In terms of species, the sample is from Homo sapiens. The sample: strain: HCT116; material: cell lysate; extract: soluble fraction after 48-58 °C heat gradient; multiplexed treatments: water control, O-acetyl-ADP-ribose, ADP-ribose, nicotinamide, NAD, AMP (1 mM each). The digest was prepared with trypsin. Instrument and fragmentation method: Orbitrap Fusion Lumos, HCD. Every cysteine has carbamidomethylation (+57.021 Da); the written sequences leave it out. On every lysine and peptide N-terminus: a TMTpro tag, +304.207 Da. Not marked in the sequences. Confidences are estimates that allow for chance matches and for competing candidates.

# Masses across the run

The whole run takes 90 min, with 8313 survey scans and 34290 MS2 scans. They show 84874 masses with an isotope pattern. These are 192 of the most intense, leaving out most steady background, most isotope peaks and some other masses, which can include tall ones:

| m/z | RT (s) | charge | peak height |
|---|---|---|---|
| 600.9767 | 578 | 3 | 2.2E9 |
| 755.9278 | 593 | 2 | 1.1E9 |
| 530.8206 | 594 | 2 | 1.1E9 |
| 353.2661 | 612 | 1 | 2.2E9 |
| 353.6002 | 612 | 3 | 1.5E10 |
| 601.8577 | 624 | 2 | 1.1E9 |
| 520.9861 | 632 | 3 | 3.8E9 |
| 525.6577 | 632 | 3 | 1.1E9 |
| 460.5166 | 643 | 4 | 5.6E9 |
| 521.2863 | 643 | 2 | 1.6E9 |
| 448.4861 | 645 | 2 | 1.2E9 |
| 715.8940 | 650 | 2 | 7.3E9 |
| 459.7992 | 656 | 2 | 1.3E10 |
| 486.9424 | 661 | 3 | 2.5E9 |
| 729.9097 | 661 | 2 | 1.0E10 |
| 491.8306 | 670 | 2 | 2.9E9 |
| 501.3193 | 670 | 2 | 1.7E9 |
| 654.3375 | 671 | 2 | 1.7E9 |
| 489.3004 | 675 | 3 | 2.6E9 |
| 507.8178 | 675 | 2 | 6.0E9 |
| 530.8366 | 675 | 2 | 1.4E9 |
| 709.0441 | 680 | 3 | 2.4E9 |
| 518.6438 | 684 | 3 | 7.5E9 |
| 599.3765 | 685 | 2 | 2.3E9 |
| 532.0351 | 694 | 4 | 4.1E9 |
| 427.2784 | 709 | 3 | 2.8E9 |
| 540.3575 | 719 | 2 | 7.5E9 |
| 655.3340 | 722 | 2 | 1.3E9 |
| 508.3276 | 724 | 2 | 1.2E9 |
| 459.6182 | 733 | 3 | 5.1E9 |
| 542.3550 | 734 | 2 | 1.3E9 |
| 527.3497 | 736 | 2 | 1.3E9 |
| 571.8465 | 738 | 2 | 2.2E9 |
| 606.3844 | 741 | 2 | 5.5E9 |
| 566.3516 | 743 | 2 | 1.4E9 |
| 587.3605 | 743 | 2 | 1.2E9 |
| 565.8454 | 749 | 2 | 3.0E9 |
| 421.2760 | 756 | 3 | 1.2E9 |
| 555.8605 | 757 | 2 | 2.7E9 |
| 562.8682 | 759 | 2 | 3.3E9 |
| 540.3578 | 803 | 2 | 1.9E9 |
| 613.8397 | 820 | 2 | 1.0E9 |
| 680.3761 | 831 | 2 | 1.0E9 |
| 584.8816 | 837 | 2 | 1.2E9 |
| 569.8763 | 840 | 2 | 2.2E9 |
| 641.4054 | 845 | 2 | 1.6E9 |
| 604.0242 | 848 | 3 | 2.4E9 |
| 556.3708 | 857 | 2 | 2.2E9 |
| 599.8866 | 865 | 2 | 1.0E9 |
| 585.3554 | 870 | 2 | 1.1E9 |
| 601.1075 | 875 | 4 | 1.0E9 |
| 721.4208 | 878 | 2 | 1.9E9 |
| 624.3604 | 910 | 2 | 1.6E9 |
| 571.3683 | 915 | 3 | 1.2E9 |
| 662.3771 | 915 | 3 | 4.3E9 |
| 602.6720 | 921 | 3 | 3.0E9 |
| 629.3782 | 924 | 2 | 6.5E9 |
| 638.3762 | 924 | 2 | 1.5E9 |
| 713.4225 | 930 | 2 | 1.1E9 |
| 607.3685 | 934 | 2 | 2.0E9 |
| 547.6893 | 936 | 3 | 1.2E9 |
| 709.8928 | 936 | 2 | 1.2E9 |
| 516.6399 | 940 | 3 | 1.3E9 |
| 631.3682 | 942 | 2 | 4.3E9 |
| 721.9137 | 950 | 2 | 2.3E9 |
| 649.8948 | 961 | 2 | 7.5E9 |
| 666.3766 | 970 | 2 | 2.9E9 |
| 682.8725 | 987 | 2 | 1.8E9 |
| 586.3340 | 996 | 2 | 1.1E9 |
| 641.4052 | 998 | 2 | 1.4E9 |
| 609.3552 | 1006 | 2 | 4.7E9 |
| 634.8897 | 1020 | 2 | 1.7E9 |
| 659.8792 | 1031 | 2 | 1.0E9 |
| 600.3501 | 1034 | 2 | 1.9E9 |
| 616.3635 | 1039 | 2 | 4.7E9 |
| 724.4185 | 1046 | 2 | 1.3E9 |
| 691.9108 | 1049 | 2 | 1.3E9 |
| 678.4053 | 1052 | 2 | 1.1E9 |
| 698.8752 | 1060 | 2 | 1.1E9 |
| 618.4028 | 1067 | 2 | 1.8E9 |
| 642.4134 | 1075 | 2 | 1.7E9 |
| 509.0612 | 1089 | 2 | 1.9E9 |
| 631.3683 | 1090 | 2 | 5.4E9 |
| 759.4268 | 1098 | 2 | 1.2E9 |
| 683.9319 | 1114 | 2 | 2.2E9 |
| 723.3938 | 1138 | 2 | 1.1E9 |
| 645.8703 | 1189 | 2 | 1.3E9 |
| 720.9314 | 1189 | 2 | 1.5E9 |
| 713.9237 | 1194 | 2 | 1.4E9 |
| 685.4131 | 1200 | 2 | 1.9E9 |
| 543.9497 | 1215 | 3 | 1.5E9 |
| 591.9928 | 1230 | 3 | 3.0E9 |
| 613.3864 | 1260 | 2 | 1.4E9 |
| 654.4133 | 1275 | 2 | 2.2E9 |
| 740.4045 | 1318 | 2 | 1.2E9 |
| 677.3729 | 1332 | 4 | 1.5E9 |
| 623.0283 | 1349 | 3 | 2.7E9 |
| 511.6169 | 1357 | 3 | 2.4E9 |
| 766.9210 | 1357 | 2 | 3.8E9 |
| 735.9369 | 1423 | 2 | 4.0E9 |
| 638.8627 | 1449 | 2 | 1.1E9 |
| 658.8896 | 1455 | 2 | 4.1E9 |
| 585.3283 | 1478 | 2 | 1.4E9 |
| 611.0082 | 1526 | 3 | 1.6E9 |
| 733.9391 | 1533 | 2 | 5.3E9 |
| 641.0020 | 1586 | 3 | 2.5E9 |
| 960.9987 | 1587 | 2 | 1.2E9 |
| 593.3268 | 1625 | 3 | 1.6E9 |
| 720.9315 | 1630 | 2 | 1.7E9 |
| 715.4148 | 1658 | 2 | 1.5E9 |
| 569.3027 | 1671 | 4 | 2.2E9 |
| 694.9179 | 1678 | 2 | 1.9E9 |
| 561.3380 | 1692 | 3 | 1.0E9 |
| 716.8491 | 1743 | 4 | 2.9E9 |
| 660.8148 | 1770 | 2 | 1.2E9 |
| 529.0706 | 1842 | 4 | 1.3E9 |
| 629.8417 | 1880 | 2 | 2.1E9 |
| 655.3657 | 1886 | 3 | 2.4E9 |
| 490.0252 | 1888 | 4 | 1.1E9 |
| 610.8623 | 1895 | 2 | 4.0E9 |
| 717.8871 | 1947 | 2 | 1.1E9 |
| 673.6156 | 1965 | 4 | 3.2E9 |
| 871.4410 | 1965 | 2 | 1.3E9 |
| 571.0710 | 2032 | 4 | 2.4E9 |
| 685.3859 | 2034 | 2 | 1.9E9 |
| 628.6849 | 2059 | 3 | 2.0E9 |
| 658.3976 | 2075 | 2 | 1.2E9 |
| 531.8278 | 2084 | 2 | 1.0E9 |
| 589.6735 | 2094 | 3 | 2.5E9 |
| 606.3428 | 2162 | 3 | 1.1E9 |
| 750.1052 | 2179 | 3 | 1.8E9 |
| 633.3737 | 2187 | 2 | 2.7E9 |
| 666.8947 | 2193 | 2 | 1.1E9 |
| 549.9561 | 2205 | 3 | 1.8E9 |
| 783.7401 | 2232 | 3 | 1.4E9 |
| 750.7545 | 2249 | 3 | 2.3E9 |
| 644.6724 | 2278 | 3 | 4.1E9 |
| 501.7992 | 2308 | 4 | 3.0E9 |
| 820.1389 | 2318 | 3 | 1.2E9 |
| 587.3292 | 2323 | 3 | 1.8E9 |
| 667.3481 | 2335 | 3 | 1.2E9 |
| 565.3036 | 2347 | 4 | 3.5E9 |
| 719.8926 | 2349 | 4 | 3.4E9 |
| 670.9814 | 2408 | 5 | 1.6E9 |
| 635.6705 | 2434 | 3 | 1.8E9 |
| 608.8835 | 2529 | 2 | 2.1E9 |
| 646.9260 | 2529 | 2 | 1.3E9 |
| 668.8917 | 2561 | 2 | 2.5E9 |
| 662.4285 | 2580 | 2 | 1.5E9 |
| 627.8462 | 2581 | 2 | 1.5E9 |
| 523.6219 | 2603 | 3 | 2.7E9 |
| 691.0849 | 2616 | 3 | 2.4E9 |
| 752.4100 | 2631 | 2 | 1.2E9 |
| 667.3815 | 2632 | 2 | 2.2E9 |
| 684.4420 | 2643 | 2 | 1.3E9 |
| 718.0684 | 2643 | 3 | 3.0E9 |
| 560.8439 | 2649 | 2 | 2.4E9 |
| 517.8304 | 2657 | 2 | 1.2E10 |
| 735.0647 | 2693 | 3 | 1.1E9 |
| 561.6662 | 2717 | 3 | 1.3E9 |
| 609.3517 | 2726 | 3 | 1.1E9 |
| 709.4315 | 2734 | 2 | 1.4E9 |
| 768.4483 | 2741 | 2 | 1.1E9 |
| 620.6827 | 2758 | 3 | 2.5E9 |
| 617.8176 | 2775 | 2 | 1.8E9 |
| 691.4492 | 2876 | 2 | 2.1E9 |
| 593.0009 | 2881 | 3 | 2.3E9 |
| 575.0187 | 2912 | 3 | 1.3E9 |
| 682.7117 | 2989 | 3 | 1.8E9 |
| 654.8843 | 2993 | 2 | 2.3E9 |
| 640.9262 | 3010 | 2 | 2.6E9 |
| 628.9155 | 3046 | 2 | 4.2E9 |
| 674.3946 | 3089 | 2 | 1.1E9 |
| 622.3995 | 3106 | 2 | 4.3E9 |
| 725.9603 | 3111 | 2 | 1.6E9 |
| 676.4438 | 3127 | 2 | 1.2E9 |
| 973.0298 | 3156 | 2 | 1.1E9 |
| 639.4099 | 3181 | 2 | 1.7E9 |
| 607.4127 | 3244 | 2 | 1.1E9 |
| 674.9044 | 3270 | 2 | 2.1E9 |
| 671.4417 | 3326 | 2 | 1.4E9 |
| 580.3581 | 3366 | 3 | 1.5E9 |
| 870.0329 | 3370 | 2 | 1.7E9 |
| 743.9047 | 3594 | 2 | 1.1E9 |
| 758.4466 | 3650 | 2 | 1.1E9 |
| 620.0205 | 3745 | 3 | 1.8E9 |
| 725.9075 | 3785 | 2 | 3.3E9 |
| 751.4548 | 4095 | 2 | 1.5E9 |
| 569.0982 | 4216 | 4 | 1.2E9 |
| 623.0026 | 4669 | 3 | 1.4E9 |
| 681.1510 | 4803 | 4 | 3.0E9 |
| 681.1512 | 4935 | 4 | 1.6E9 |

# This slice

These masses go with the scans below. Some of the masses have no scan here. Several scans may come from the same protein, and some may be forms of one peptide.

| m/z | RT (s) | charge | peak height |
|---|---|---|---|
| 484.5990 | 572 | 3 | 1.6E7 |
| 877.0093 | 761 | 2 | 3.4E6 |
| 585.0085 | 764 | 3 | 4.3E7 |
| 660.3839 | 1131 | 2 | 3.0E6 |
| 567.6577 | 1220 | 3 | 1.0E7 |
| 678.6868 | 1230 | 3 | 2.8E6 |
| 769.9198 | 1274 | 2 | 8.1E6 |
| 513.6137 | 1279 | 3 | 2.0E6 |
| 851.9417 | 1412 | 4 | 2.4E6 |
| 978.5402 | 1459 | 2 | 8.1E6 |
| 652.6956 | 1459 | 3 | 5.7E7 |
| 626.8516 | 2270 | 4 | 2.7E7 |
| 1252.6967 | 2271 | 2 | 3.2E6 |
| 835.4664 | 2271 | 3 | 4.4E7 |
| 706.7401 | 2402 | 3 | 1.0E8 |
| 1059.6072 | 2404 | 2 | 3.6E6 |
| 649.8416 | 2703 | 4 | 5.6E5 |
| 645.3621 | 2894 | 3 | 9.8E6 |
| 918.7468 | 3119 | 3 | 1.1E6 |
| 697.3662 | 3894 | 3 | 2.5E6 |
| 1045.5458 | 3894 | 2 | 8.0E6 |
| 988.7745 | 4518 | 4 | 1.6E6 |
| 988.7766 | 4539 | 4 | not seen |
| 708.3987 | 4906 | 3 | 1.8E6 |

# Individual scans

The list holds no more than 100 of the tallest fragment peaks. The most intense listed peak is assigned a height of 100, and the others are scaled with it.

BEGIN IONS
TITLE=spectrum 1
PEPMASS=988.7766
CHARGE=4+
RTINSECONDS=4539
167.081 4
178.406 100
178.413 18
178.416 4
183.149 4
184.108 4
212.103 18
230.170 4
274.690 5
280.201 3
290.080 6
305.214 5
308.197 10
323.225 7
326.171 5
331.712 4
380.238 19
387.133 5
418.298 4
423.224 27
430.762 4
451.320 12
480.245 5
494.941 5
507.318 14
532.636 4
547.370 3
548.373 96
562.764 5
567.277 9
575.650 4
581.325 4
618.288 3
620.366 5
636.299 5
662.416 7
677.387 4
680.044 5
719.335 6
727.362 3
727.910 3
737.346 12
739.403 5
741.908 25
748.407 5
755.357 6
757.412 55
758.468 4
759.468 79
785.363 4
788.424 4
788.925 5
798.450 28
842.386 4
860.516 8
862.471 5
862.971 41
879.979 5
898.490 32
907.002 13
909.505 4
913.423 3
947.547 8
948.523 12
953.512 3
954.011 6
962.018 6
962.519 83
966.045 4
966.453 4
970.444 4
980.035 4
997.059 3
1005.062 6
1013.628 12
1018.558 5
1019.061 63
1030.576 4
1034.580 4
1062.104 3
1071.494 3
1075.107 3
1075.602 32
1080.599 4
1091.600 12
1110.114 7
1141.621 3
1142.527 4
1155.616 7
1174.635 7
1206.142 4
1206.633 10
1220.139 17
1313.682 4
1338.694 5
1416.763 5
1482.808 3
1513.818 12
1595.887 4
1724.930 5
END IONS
Ranking:
1. FEKPENEIEAQLICEPPIN(deam)GSSTPNPK, 90%
Protein: Protein NEDD1 (NEDD1, Q8NHV4)
Labelled peaks:
* 548.37 = y2
* 962.52 = b11++
* 759.47 = y4
* 1019.06 = b12++
* 757.41 = y12++
* 862.97 = b9++
* 1075.60 = b13++
* 898.49 = b10++
* 798.45 = b8++
* 423.22 = int(PPIN(deam))
* 741.91 = b7++
* 380.24 = y4++
* 212.10 = int(PN)
* 1220.14 = b15++
* 507.32 = b3++
* 451.32 = y1
* 1513.82 = y12
* 1013.63 = b3
* 1091.60 = y8
* 308.20 = int(PPI)
* 1206.63 = y9
* 567.28 = int(PPIN(deam)GS)
* 860.52 = y5
* 947.55 = y6
* 1155.62 = b14++
* 662.42 = y3
* 290.08 = int(CE)
* 954.01 = b11-NH3++
* 274.69 = y2++
* 748.41 = y12-H2O++
* 620.37 = b5++
* 1416.76 = y11
* 387.13 = int(CEP)
* 326.17 = int(PIN(deam))
* 480.25 = int(PPIN(deam)G)
* 1724.93 = b9
* 305.21 = intact tag
* 430.76 = y5++
* 1595.89 = b8
* 677.39 = b6++
* 331.71 = y3++
* 581.33 = b2
* 1034.58 = y7
* 184.11 = int(PN-CO)
* 1482.81 = b7
* 953.51 = b11-H2O++

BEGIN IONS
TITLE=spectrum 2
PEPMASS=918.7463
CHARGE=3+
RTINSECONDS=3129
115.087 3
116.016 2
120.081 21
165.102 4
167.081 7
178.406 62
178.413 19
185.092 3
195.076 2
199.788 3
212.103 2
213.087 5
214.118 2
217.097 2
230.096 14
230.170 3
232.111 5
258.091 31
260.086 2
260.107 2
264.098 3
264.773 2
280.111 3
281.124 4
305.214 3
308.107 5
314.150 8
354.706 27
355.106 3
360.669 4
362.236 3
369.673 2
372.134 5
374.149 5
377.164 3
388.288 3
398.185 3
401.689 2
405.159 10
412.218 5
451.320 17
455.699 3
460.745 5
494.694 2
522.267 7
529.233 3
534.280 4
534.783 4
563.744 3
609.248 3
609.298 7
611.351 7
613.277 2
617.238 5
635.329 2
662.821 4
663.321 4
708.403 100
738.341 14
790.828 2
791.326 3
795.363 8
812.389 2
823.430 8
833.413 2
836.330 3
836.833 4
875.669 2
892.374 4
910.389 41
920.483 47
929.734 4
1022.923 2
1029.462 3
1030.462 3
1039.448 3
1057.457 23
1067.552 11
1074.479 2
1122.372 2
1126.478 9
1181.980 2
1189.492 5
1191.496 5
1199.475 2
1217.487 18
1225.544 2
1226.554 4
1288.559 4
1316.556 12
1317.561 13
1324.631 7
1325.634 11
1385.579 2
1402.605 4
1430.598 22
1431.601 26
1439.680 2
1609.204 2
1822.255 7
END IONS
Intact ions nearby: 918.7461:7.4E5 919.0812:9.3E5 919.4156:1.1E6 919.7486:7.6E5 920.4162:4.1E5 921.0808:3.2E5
Ranking:
1. GCSEGDFCVNPCFPDPCK, 99%
Protein: Proton-coupled zinc antiporter SLC30A1 (SLC30A1, Q9Y6M5)
Labelled peaks:
* 708.40 = y3
* 920.48 = y5
* 910.39 = b6
* 258.09 = int(PC)
* 354.71 = y3++
* 1431.60 = b10 M+1
* 1057.46 = b7
* 1430.60 = b10
* 120.08 = Imm-F
* 1217.49 = b8
* 451.32 = y1
* 738.34 = b4
* 230.10 = int(PC-CO)
* 1317.56 = b9 M+1
* 1316.56 = b9
* 1067.55 = y6
* 405.16 = int(PCF)
* 823.43 = y4
* 795.36 = b5
* 609.30 = b3
* 611.35 = y2
* 1324.63 = y8
* 522.27 = b2
* 460.75 = y5++
* 232.11 = int(CV-CO)
* 617.24 = int(PCFPD)
* 213.09 = int(PD)
* 1189.49 = a8
* 412.22 = y4++
* 308.11 = int(FC)
* 372.13 = int(NPC)
* 374.15 = int(CVN)
* 534.78 = y6++ M+1
* 663.32 = y8++ M+1
* 662.82 = y8++
* 892.37 = b6-H2O
* 1402.61 = a10
* 534.28 = y6++
* 1288.56 = a9
* 1030.46 = a7 M+1
* 280.11 = int(FC-CO)
* 1029.46 = a7
* 362.24 = b1
* 1039.45 = b7-H2O
* 305.21 = intact tag
* 185.09 = int(PD-CO)
* 260.11 = int(CV)
* 214.12 = int(VN)
* 212.10 = int(NP)
* 1199.48 = b8-H2O

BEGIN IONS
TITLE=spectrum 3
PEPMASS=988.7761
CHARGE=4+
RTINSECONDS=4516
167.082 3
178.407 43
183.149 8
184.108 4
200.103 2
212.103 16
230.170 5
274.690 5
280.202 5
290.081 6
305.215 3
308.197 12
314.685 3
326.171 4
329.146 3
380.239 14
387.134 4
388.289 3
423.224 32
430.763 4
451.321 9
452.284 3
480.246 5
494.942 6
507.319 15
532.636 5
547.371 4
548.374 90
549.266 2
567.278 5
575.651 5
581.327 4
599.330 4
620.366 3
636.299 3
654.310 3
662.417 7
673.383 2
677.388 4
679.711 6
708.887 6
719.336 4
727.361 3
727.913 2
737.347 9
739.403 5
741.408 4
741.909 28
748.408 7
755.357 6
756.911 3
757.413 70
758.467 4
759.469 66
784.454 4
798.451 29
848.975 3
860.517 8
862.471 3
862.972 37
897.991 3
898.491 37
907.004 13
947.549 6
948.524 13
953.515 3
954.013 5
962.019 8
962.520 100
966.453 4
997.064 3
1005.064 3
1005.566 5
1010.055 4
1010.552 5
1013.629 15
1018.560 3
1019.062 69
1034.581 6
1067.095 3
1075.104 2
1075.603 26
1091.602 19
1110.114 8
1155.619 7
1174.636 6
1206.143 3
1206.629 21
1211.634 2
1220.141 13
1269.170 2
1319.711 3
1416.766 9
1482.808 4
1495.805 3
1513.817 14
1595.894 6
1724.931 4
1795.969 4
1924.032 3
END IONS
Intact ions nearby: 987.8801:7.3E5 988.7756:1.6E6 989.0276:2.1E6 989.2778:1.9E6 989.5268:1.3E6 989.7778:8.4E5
The same precursor as scan 1 and at about the same time. Shared peaks include scan 1's y5++, y6, y7, y8, y9, y11, y12 and y12++.
Ranking:
1. FEKPENEIEAQLICEPPIN(deam)GSSTPNPK, 99%
Protein: Protein NEDD1 (NEDD1, Q8NHV4)
Labelled peaks:
* 962.52 = b11++
* 548.37 = y2
* 757.41 = y12++
* 1019.06 = b12++
* 759.47 = y4
* 862.97 = b9++
* 898.49 = b10++
* 423.22 = int(PPIN(deam))
* 798.45 = b8++
* 741.91 = b7++
* 1075.60 = b13++
* 1206.63 = y9
* 1091.60 = y8
* 212.10 = int(PN)
* 507.32 = b3++
* 1013.63 = b3
* 1513.82 = y12
* 380.24 = y4++
* 1220.14 = b15++
* 308.20 = int(PPI)
* 451.32 = y1
* 1416.77 = y11
* 860.52 = y5
* 1155.62 = b14++
* 662.42 = y3
* 748.41 = y12-H2O++
* 708.89 = y11++
* 947.55 = y6
* 290.08 = int(CE)
* 1034.58 = y7
* 1595.89 = b8
* 1010.55 = b12-NH3++
* 274.69 = y2++
* 567.28 = int(PPIN(deam)GS)
* 480.25 = int(PPIN(deam)G)
* 954.01 = b11-NH3++
* 430.76 = y5++
* 387.13 = int(CEP)
* 677.39 = b6++
* 184.11 = int(PN-CO)
* 326.17 = int(PIN(deam))
* 1795.97 = b10
* 581.33 = b2
* 1482.81 = b7
* 1010.06 = b12-H2O++
* 1724.93 = b9
* 953.52 = b11-H2O++
* 305.22 = intact tag
* 1924.03 = b11
* 452.28 = b1
* 1319.71 = y10
* 620.37 = b5++
* 1067.10 = b13-NH3++
* 1495.81 = y12-H2O
* 329.15 = int(EAQ)
* 1211.63 = b15-NH3++
* 200.10 = int(AQ)

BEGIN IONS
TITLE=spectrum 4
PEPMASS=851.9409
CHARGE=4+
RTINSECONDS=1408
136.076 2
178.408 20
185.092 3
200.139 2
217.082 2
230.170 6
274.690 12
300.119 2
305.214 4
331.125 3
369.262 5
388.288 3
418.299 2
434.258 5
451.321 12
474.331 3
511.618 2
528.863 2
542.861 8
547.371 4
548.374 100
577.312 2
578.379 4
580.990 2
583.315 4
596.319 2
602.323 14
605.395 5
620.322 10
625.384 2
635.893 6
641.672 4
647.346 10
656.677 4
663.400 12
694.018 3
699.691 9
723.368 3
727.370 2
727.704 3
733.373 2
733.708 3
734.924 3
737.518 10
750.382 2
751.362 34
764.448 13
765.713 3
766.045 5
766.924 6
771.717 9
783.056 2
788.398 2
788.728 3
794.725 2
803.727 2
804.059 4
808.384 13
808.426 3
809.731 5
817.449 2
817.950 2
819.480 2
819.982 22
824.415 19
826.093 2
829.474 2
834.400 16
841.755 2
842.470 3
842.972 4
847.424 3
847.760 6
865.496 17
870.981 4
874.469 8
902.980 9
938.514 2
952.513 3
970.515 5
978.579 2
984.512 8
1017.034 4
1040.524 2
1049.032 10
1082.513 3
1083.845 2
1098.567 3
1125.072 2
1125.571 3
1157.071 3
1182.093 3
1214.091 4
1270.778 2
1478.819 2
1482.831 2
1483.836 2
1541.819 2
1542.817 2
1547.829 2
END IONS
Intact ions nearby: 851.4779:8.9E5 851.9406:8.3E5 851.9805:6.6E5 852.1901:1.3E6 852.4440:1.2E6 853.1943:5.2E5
Ranking:
1. KPLHADM(ox)DTNGYETDNLTTDPK, 99%
Protein: Mesoderm induction early response protein 1 (MIER1, Q8N108)
Labelled peaks:
* 548.37 = y2
* 865.50 = y5
* 602.32 = b11+++
* 764.45 = y4
* 451.32 = y1
* 663.40 = y3
* 274.69 = y2++
* 737.52 = b1
* 1049.03 = b13++
* 771.72 = b15+++
* 699.69 = b13+++
* 902.98 = b11++
* 984.51 = b12++
* 874.47 = b10++
* 542.86 = b4++
* 635.89 = b6++
* 766.92 = b8++
* 847.76 = b17+++ M+1
* 809.73 = b16+++
* 369.26 = b1++
* 305.21 = intact tag
* 578.38 = b5++
* 1214.09 = b16++
* 583.32 = b10+++
* 656.68 = b12+++
* 1157.07 = b15++
* 331.13 = int(DTN)
* 474.33 = b3++
* 847.42 = b17+++
* 733.71 = b14+++ M+1
* 136.08 = Imm-Y
* 978.58 = y6
* 817.95 = b9++ M+1
* 217.08 = int(DT)
* 511.62 = b8+++
* 733.37 = b14+++
* 1270.78 = b6
* 817.45 = b9++
* 1040.52 = b13-NH3++

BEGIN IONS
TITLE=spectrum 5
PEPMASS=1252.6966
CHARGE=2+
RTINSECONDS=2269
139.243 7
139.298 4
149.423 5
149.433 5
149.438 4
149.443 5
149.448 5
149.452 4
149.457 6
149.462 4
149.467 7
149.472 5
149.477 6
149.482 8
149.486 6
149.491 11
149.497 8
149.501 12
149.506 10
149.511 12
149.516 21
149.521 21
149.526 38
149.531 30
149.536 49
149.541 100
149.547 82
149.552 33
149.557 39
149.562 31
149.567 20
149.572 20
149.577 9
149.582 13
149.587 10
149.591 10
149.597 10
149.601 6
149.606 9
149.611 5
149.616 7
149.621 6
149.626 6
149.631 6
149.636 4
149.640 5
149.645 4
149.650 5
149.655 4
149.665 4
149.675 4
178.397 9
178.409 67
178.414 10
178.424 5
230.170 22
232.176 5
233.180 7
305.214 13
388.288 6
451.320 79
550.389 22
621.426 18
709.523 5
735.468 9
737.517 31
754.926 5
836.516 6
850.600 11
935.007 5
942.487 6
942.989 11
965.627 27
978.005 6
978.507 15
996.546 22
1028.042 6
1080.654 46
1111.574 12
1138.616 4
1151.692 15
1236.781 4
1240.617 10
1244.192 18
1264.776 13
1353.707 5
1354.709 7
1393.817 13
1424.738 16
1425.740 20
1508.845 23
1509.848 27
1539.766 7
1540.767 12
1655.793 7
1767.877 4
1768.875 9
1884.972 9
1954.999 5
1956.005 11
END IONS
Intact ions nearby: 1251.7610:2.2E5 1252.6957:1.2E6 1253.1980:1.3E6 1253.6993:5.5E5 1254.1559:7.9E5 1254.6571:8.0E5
Ranking:
1. KLDDAIEDCTNAVK, 99%
Protein: DnaJ homolog subfamily C member 7 (DNAJC7, Q99615)
Labelled peaks:
* 451.32 = y1
* 1080.65 = b4
* 737.52 = b1
* 965.63 = b3
* 1509.85 = b8 M+1
* 1508.85 = b8
* 996.55 = y6
* 550.39 = y2
* 1425.74 = y10 M+1
* 1244.19 = prec-NH3++
* 621.43 = y3
* 1424.74 = y10
* 1151.69 = b5
* 1264.78 = b6
* 1393.82 = b7
* 305.21 = intact tag
* 1540.77 = y11 M+1
* 1111.57 = y7
* 850.60 = b2
* 942.99 = b11++ M+1
* 1240.62 = y8
* 735.47 = y4
* 1354.71 = y9 M+1
* 1539.77 = y11
* 978.01 = b12++
* 942.49 = b11++
* 836.52 = y5
* 754.93 = b8++
* 1353.71 = y9
* 709.52 = a1
* 1955.00 = b12
* 1236.78 = a6
* 1767.88 = y13

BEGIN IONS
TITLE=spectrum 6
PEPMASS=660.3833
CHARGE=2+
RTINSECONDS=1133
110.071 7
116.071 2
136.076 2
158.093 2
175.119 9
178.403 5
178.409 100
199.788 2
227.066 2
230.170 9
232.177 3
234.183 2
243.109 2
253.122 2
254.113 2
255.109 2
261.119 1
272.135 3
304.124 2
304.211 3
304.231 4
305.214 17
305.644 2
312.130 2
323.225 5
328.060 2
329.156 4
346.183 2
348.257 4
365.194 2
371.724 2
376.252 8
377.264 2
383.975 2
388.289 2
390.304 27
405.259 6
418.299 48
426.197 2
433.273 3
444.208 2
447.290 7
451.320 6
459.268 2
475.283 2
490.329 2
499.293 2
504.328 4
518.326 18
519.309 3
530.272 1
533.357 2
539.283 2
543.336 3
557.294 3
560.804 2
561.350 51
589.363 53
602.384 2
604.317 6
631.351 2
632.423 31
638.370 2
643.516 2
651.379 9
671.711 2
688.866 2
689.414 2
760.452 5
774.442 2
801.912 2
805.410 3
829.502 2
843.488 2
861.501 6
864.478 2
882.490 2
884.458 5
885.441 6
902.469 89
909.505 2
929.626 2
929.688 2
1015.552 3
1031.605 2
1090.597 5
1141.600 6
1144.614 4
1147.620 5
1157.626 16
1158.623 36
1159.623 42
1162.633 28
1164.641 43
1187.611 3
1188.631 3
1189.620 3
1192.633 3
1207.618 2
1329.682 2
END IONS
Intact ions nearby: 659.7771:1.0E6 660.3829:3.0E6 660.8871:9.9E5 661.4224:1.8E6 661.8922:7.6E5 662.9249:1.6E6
Ranking:
1. IPSSATIGNR, 99%
Protein: Junctional adhesion molecule A (F11R, Q9Y624)
Labelled peaks:
* 902.47 = y9
* 418.30 = b1
* 390.30 = a1
* 305.21 = intact tag
* 175.12 = y1
* 651.38 = prec-H2O++
* 885.44 = y9-NH3
* 861.50 = b6
* 760.45 = b5
* 884.46 = y9-H2O
* 329.16 = y3-NH3
* 272.14 = y2-NH3
* 557.29 = int(PSSATI)
* 805.41 = y8
* 459.27 = y4
* 843.49 = b6-H2O
* 444.21 = int(PSSAT)
* 1031.61 = b8
* 346.18 = y3
* 631.35 = y6
* 689.41 = b4
* 602.38 = b3
* 158.09 = y1-NH3

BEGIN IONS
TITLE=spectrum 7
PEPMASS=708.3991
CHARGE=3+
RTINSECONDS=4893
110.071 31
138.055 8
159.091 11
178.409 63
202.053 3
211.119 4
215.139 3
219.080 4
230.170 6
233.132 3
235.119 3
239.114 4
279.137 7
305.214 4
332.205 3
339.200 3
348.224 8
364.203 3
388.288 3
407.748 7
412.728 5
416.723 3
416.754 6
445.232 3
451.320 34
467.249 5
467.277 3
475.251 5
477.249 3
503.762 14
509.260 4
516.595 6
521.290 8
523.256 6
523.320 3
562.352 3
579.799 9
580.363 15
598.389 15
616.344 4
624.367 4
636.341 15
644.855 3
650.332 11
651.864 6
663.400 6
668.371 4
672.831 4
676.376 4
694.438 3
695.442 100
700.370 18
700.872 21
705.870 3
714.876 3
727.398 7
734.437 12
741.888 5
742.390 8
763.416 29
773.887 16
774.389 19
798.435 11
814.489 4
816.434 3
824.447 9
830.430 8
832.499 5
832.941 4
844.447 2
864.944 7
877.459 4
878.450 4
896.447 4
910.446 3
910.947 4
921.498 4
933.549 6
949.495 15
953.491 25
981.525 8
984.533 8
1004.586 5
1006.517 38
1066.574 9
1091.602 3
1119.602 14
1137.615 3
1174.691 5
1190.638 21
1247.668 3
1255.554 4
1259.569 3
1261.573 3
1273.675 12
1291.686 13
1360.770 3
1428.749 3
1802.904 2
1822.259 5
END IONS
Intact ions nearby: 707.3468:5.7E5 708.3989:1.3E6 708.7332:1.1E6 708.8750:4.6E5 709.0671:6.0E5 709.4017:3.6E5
Ranking:
1. TDELWGLATHPFK, 99%
Protein: Echinoderm microtubule-associated protein-like 4 (EML4, Q9HC35)
Labelled peaks:
* 695.44 = y3
* 1006.52 = b6
* 451.32 = y1
* 110.07 = Imm-H
* 763.42 = b4
* 1190.64 = b8
* 949.50 = b5
* 598.39 = y2
* 1119.60 = b7
* 1291.69 = b9
* 1273.68 = b9-H2O
* 159.09 = Imm-W
* 650.33 = b3
* 348.22 = y3++
* 521.29 = b2
* 416.75 = y4++
* 933.55 = y5
* 1004.59 = y6
* 1174.69 = y8
* 832.50 = y4
* 814.49 = y4-H2O
* 305.21 = intact tag
* 211.12 = int(TH-CO)
* 921.50 = a5
* 239.11 = int(TH)
* 235.12 = int(HP)
* 1091.60 = a7
* 705.87 = b10-H2O++
* 714.88 = b10++
* 467.28 = y5++
* 1428.75 = b10
* 1360.77 = y9

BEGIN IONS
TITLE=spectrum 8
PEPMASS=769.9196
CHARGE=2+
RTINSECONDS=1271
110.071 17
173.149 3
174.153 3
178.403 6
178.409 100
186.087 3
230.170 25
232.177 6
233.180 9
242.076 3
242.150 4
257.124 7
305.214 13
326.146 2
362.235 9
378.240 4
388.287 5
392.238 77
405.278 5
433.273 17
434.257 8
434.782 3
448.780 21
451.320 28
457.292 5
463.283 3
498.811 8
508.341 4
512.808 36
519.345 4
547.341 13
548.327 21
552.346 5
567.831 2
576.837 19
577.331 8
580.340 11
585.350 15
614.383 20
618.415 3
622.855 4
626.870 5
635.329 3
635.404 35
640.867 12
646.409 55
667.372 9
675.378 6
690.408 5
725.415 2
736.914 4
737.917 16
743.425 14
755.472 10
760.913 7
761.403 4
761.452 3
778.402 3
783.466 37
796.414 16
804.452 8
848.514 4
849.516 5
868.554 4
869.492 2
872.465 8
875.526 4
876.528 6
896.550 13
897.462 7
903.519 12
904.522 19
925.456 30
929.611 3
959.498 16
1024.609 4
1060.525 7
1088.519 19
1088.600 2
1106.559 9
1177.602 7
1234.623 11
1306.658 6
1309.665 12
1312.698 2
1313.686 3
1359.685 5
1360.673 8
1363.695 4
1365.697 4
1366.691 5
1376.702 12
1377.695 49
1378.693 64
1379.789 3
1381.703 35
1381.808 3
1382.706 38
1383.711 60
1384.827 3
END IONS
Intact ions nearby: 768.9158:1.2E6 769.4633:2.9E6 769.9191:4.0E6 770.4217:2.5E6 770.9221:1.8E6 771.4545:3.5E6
Ranking:
1. GAFSEEYK, 99%
Protein: 2',3'-cyclic-nucleotide 3'-phosphodiesterase (CNP, P09543)
Labelled peaks:
* 925.46 = b6
* 451.32 = y1
* 614.38 = y2
* 1088.52 = b7
* 433.27 = b2
* 796.41 = b5
* 959.50 = y5
* 743.43 = y3
* 305.21 = intact tag
* 580.34 = b3
* 1106.56 = y6
* 362.24 = b1
* 667.37 = b4
* 872.47 = y4
* 760.91 = prec-H2O++
* 1177.60 = y7
* 1060.53 = a7
* 897.46 = a6
* 405.28 = a2
* 552.35 = a3
* 761.40 = prec-NH3++
* 778.40 = b5-H2O
* 725.42 = y3-H2O

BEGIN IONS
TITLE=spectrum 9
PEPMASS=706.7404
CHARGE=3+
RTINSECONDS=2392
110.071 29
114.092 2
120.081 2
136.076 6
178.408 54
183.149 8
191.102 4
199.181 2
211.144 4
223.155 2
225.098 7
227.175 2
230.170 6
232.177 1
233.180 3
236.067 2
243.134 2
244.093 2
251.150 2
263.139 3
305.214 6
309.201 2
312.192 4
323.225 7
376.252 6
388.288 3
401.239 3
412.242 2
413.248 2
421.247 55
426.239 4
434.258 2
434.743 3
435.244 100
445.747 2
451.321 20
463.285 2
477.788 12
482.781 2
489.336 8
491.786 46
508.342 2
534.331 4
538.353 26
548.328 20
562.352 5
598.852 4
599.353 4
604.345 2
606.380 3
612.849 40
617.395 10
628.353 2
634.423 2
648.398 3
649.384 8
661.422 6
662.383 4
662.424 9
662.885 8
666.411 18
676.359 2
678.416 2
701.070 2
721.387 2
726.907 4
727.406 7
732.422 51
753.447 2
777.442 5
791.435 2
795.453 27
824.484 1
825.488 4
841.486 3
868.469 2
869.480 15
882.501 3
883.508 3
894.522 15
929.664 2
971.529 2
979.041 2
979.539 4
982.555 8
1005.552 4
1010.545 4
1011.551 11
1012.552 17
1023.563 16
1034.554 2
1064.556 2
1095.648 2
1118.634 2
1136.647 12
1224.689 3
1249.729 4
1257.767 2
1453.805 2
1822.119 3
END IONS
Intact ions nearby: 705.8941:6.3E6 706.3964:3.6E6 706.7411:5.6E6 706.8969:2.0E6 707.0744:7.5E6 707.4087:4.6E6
Ranking:
1. AIQDHLLEVEQSK, 99%
Protein: Nucleoprotein TPR (TPR, P12270)
Labelled peaks:
* 435.24 = b5++
* 732.42 = b4
* 491.79 = b6++
* 612.85 = b8++
* 110.07 = Imm-H
* 795.45 = y4
* 538.35 = y2
* 451.32 = y1
* 548.33 = b7++
* 666.41 = y3
* 1023.56 = y6
* 869.48 = b5
* 894.52 = y5
* 1136.65 = y7
* 617.40 = b3
* 489.34 = b2
* 649.38 = y3-NH3
* 305.21 = intact tag
* 376.25 = b1
* 777.44 = y4-H2O
* 662.38 = b9++
* 1005.55 = y6-H2O
* 1249.73 = y8
* 726.91 = b10++
* 426.24 = b5-H2O++
* 1224.69 = b8
* 841.49 = a5
* 648.40 = y3-H2O
* 243.13 = int(LE)
* 482.78 = b6-H2O++
* 251.15 = int(HL)
* 227.18 = int(LL)
* 199.18 = int(LL-CO)
* 1095.65 = b7
* 701.07 = prec-NH3+++
* 223.16 = int(HL-CO)
* 1118.63 = y7-H2O
* 244.09 = int(QD)

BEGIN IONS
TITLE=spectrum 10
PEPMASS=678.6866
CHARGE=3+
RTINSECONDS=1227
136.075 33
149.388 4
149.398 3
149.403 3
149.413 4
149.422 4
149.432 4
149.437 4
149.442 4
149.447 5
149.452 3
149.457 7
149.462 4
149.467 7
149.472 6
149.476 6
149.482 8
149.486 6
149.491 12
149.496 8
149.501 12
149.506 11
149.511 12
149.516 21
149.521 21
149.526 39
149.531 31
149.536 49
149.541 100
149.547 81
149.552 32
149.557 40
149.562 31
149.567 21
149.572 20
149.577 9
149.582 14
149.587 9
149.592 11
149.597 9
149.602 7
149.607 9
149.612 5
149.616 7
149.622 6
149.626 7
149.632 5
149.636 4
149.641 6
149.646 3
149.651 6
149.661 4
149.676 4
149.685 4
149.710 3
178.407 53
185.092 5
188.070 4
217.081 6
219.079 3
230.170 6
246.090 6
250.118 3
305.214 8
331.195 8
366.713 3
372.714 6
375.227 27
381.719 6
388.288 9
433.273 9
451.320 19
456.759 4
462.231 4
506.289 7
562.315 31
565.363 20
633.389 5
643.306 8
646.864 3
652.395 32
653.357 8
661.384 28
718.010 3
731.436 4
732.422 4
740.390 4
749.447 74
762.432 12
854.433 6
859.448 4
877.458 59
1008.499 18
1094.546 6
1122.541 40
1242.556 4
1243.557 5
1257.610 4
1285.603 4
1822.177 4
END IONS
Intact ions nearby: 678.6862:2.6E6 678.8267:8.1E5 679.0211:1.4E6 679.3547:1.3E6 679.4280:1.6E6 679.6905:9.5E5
Ranking:
1. QEVTDMNYPSNK, 99%
Protein: NAD-dependent protein deacetylase sirtuin-1 (SIRT1, Q96EB6)
Labelled peaks:
* 749.45 = y4
* 877.46 = b5
* 1122.54 = b7
* 136.08 = Imm-Y
* 652.40 = y3
* 562.32 = b2
* 661.38 = b3
* 375.23 = y4++
* 565.36 = y2
* 451.32 = y1
* 1008.50 = b6
* 762.43 = b4
* 433.27 = b1
* 305.21 = intact tag
* 1094.55 = a7
* 633.39 = a3
* 1285.60 = b8
* 732.42 = y4-NH3
* 859.45 = b5-H2O
* 1257.61 = a8
* 456.76 = y5++
* 731.44 = y4-H2O
* 366.71 = y4-NH3++

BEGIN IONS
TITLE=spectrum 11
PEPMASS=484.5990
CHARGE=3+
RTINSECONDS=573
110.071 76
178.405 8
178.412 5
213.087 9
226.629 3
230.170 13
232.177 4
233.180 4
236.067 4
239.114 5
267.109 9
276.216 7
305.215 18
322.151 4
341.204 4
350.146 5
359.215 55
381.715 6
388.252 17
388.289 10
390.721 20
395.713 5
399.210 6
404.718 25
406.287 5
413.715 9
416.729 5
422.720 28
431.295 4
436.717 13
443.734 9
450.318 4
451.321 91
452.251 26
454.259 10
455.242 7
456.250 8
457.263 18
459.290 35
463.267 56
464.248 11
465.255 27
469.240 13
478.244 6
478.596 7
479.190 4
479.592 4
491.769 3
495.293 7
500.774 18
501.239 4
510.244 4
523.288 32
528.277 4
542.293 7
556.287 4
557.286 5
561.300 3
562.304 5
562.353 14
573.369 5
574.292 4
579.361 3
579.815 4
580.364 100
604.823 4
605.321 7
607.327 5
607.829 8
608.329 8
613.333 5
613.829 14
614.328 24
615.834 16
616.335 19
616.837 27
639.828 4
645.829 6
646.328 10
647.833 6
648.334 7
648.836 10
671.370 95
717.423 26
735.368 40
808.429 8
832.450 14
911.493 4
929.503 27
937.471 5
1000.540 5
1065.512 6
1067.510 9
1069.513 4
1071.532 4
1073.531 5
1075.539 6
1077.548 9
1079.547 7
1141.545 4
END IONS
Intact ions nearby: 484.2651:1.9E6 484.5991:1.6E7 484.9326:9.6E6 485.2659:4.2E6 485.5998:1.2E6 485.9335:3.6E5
Ranking:
1. M(ox)APDHEK, 99%
Protein: DnaJ homolog subfamily C member 7 (DNAJC7, Q99615)
Labelled peaks:
* 580.36 = y2
* 671.37 = b4-CH4SO
* 451.32 = y1
* 110.07 = Imm-H
* 463.27 = prec-CH4SO+++
* 359.22 = y3++
* 735.37 = b4
* 459.29 = b2-CH4SO
* 523.29 = b2
* 929.50 = y5
* 465.26 = y5++
* 452.25 = b1
* 717.42 = y3
* 500.77 = y6++
* 305.22 = intact tag
* 832.45 = y4
* 562.35 = y2-H2O
* 436.72 = b5++
* 267.11 = int(HE)
* 213.09 = int(PD)
* 456.25 = y5-H2O++
* 808.43 = b5-CH4SO
* 495.29 = a2
* 478.60 = prec-H2O+++
* 350.15 = int(PDH)
* 416.73 = y4++
* 937.47 = b6-CH4SO
* 1000.54 = y6
* 239.11 = int(HE-CO)
* 479.19 = int(PDHE)
* 501.24 = b6++
* 911.49 = y5-H2O
* 491.77 = y6-H2O++

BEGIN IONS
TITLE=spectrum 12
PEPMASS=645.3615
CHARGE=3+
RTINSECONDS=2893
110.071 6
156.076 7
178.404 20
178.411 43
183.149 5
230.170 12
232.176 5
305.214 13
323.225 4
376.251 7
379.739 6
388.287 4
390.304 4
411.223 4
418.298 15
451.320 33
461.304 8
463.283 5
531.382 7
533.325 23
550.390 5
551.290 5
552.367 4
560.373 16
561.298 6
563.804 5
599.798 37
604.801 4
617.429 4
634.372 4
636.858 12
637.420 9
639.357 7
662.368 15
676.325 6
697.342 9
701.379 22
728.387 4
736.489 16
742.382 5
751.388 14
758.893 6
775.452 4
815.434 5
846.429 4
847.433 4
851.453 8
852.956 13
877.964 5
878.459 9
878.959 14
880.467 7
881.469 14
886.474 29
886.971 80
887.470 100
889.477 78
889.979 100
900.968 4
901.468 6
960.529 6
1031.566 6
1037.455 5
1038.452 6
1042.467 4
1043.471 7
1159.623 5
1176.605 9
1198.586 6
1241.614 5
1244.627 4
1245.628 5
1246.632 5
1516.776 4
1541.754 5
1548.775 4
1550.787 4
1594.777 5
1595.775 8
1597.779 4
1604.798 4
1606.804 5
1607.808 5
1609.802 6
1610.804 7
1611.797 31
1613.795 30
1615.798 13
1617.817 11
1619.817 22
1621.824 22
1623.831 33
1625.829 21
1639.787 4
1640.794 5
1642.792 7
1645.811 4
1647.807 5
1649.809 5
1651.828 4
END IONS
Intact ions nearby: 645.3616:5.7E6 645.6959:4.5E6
Ranking:
1. LDELQASDVSVK with a sodium ion in place of a proton (+21.982 Da) (unlocalised), 90%
Protein: Nucleoprotein TPR (TPR, P12270)
Labelled peaks:
* 451.32 = y1
* 533.33 = b2
* 701.38 = y10++
* 736.49 = y4
* 662.37 = b3
* 418.30 = b1
* 305.21 = intact tag
* 636.86 = y9++
* 637.42 = y3
* 639.36 = prec-H2O+++
* 1198.59 = b8
* 1031.57 = y7
* 960.53 = y6
* 758.89 = y11++
* 1159.62 = y8
* 550.39 = y2
* 1516.78 = y11
* 634.37 = a3
* 390.30 = a1
* 775.45 = b4

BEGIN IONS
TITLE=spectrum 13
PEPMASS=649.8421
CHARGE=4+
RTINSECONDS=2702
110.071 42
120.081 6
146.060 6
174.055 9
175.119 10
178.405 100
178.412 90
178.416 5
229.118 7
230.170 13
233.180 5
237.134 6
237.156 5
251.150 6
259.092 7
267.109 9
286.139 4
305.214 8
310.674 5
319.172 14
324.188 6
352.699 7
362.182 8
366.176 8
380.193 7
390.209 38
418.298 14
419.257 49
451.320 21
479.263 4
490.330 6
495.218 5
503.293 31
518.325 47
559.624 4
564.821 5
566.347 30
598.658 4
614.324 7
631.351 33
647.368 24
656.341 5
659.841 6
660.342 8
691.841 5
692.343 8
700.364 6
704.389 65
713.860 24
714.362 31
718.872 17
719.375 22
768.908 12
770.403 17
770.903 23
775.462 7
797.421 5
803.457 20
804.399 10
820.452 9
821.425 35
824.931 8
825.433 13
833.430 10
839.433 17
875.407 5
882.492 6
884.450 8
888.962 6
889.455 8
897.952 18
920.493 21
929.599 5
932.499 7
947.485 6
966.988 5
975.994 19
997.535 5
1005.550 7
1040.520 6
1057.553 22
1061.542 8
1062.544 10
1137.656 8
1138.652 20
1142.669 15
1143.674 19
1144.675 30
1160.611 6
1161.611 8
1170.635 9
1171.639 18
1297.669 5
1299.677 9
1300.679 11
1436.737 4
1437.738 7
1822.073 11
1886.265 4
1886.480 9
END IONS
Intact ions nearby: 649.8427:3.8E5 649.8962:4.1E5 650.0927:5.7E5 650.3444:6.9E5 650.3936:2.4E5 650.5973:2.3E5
Ranking:
1. NVEGVEEVHELHVW(kyn)QLAGSR, 90%
Protein: Proton-coupled zinc antiporter SLC30A1 (SLC30A1, Q9Y6M5)
Labelled peaks:
* 704.39 = b4
* 419.26 = b1
* 518.33 = b2
* 110.07 = Imm-H
* 390.21 = y4
* 821.43 = y7
* 631.35 = y6
* 503.29 = y5
* 714.36 = b10++ M+1
* 647.37 = b3
* 713.86 = b10++
* 770.90 = b11++ M+1
* 719.38 = y12++ M+1
* 1057.55 = y9
* 920.49 = y8
* 803.46 = b5
* 770.40 = b11++
* 718.87 = y12++
* 319.17 = y3
* 1300.68 = y11 M+1
* 175.12 = y1
* 1062.54 = b7 M+1
* 804.40 = y7-NH3
* 267.11 = int(HE)
* 1170.64 = y10
* 1299.68 = y11
* 1061.54 = b7
* 305.21 = intact tag
* 1161.61 = b8 M+1
* 362.18 = int(HEL-H2O)
* 366.18 = int(EVH)
* 614.32 = y6-NH3
* 932.50 = b6
* 380.19 = int(HEL)
* 259.09 = int(EE)
* 775.46 = a5
* 1437.74 = y12 M+1
* 229.12 = int(VE)
* 1040.52 = y9-NH3
* 490.33 = a2
* 237.13 = int(VH)
* 1160.61 = b8
* 251.15 = int(LH)
* 495.22 = int(EEVH)
* 1297.67 = b9
* 966.99 = y17-NH3++
* 1436.74 = y12
* 559.62 = b12+++
* 286.14 = int(VEG)
* 479.26 = int(VHEL)

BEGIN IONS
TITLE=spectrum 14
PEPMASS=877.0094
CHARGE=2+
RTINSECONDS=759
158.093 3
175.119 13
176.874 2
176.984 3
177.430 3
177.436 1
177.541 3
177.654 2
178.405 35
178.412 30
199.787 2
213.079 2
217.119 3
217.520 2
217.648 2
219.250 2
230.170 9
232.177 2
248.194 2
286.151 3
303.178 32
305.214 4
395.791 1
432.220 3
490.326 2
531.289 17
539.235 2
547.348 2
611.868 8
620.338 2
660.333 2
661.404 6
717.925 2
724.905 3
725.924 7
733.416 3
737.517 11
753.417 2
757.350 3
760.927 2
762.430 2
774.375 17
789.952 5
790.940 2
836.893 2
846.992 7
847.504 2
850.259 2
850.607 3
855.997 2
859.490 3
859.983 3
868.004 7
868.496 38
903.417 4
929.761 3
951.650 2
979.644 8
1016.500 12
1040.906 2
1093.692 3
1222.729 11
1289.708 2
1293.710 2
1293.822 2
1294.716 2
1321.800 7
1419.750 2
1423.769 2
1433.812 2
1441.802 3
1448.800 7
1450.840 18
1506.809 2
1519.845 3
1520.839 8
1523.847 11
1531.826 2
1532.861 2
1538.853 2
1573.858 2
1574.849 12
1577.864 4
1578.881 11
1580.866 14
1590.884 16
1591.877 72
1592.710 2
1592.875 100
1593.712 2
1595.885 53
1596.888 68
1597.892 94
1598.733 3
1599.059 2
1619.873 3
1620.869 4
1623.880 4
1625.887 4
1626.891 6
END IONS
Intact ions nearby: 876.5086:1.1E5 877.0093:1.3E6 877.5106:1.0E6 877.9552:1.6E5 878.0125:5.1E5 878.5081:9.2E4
Ranking:
1. KLENEVEQR, 99%
Protein: Nucleoprotein TPR (TPR, P12270)
Labelled peaks:
* 868.50 = prec-NH3++
* 303.18 = y2
* 1450.84 = b7
* 774.38 = y6
* 531.29 = y4
* 175.12 = y1
* 1016.50 = y8
* 737.52 = b1
* 1222.73 = b5
* 611.87 = b5++
* 979.64 = b3
* 1321.80 = b6
* 725.92 = b7++
* 868.00 = prec-H2O++
* 661.40 = b6++
* 789.95 = b8++
* 305.21 = intact tag
* 903.42 = y7
* 432.22 = y3
* 286.15 = y2-NH3
* 1093.69 = b4
* 850.61 = b2
* 158.09 = y1-NH3
* 757.35 = y6-NH3
* 951.65 = a3
* 660.33 = y5
* 547.35 = b4++
* 1433.81 = b7-NH3

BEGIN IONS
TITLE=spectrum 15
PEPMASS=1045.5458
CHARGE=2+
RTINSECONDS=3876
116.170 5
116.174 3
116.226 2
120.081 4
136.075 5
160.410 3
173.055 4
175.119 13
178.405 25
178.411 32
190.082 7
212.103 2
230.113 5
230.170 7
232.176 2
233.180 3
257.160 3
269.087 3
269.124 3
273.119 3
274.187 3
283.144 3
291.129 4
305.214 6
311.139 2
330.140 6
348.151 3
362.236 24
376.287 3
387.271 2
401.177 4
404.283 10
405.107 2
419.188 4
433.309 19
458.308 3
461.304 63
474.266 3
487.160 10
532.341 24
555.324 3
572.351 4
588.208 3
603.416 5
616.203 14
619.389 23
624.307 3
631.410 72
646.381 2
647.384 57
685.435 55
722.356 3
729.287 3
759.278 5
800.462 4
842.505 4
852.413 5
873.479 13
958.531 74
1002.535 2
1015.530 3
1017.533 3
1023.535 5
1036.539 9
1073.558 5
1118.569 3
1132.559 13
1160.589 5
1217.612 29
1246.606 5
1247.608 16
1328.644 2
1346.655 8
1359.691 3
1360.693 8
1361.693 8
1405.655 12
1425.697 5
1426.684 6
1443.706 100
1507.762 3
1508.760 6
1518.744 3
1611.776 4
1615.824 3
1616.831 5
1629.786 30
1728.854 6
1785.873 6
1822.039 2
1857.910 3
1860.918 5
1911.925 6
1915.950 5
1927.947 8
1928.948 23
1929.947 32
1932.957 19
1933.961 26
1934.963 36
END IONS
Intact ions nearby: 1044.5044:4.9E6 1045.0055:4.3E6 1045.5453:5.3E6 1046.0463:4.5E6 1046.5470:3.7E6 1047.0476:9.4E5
Ranking:
1. GVWPEGSDGTDINALVR, 99%
Protein: Echinoderm microtubule-associated protein-like 4 (EML4, Q9HC35)
Labelled peaks:
* 1443.71 = y14
* 958.53 = y9
* 461.30 = b2
* 647.38 = b3
* 685.44 = y6
* 1629.79 = y15
* 1217.61 = y12
* 362.24 = b1
* 619.39 = a3
* 433.31 = a2
* 175.12 = y1
* 1132.56 = b8
* 873.48 = b5
* 1405.66 = b11
* 1036.54 = prec-H2O++
* 1346.66 = y13
* 305.21 = intact tag
* 1426.68 = y14-NH3
* 1728.85 = y16
* 1073.56 = y10
* 1160.59 = y11
* 1425.70 = y14-H2O
* 572.35 = y5
* 800.46 = y7
* 173.06 = int(DG)
* 1611.78 = y15-H2O
* 458.31 = y4
* 555.32 = y5-NH3
* 722.36 = y14++
* 274.19 = y2
* 1017.53 = b7
* 1518.74 = b12
* 257.16 = y2-NH3
* 387.27 = y3
* 1328.64 = y13-H2O

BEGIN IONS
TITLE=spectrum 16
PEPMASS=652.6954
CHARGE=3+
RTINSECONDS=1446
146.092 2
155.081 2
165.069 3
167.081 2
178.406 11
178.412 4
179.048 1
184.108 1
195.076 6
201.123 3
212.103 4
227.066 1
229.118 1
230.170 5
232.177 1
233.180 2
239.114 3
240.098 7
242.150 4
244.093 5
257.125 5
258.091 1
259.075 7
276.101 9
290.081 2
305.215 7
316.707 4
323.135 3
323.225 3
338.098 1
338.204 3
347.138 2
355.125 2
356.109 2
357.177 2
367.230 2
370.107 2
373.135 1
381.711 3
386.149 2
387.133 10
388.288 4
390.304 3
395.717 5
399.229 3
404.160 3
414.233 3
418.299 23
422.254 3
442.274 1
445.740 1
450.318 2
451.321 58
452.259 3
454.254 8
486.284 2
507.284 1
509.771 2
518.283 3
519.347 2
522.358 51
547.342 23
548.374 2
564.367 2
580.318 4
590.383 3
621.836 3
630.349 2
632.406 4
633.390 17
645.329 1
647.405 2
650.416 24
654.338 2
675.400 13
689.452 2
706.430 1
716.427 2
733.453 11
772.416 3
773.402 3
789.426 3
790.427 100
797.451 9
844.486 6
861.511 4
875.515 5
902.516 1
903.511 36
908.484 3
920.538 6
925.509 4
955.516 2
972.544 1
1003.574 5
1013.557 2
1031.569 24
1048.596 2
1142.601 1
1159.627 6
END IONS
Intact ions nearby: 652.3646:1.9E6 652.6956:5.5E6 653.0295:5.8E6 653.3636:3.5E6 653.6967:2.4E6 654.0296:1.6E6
Ranking:
1. LEQDLQQM(ox)QAK, 99%
Protein: Nucleoprotein TPR (TPR, P12270)
Labelled peaks:
* 790.43 = b4
* 451.32 = y1
* 522.36 = y2
* 903.51 = b5
* 650.42 = y3
* 1031.57 = b6
* 547.34 = b2
* 418.30 = b1
* 633.39 = y3-NH3
* 675.40 = b3
* 733.45 = y4-CH4SO
* 797.45 = y4
* 276.10 = int(QM(ox))
* 305.22 = intact tag
* 1159.63 = b7
* 875.52 = a5
* 257.13 = int(QQ)
* 1003.57 = a6
* 244.09 = int(QD)
* 861.51 = y5-CH4SO
* 632.41 = y3-H2O
* 242.15 = int(LQ)
* 925.51 = y5
* 399.23 = y4++
* 773.40 = b4-NH3
* 390.30 = a1
* 908.48 = y5-NH3
* 201.12 = int(DL-CO)
* 404.16 = int(QQM(ox))
* 772.42 = b4-H2O
* 519.35 = a2
* 347.14 = int(M(ox)QA)
* 355.13 = int(EQD-H2O)
* 367.23 = y4-CH4SO++
* 357.18 = int(QDL)
* 647.41 = a3
* 1013.56 = b6-H2O
* 373.14 = int(EQD)
* 1142.60 = b7-NH3
* 229.12 = int(DL)

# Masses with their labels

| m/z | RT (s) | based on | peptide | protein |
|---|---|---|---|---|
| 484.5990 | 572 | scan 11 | M(ox)APDHEK | DNAJC7 |
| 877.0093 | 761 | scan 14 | KLENEVEQR | TPR |
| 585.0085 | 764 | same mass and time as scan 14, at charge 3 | KLENEVEQR | TPR |
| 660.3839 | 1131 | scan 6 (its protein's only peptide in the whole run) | IPSSATIGNR | F11R (rests on one peptide) |
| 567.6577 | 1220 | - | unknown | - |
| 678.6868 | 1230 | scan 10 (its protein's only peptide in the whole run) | QEVTDMNYPSNK | SIRT1 (rests on one peptide) |
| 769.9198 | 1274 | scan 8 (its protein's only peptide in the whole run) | GAFSEEYK | CNP (rests on one peptide) |
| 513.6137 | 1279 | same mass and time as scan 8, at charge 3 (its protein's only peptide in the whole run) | GAFSEEYK | CNP (rests on one peptide) |
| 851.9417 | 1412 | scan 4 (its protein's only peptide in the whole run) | KPLHADM(ox)DTNGYETDNLTTDPK | MIER1 (rests on one peptide) |
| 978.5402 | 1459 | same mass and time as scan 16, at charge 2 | LEQDLQQM(ox)QAK | TPR |
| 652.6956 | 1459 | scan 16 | LEQDLQQM(ox)QAK | TPR |
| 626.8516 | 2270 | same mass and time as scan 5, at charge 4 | KLDDAIEDCTNAVK | DNAJC7 |
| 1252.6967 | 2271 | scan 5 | KLDDAIEDCTNAVK | DNAJC7 |
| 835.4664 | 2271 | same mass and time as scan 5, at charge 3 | KLDDAIEDCTNAVK | DNAJC7 |
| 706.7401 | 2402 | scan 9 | AIQDHLLEVEQSK | TPR |
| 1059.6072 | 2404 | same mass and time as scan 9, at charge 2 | AIQDHLLEVEQSK | TPR |
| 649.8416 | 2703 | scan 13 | NVEGVEEVHELHVW(kyn)QLAGSR | SLC30A1 |
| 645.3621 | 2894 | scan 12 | LDELQASDVSVK plus a sodium ion in place of a proton (+21.982 Da), site not determined | TPR |
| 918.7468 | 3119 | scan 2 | GCSEGDFCVNPCFPDPCK | SLC30A1 |
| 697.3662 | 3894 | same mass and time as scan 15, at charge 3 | GVWPEGSDGTDINALVR | EML4 |
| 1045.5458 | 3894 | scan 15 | GVWPEGSDGTDINALVR | EML4 |
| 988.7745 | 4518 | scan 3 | FEKPENEIEAQLICEPPIN(deam)GSSTPNPK | NEDD1 |
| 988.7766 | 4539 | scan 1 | FEKPENEIEAQLICEPPIN(deam)GSSTPNPK | NEDD1 |
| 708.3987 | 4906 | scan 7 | TDELWGLATHPFK | EML4 |

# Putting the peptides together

- Scans 2 and 13: 2 peptides of Proton-coupled zinc antiporter SLC30A1 (SLC30A1, Q9Y6M5). These scans cover residues 275-292 and 362-381 of its 507 residues.
- Scans 5 and 11: 2 peptides of DnaJ homolog subfamily C member 7 (DNAJC7, Q99615). These scans cover residues 239-245 and 309-322 of its 494 residues.
- Scans 7 and 15: 2 peptides of Echinoderm microtubule-associated protein-like 4 (EML4, Q9HC35). These scans cover residues 592-604 and 781-797 of its 981 residues.
- Scans 9, 12, 14 and 16: 4 peptides of Nucleoprotein TPR (TPR, P12270). These scans cover residues 166-177, 323-335, 854-862 and 1286-1296 of its 2363 residues.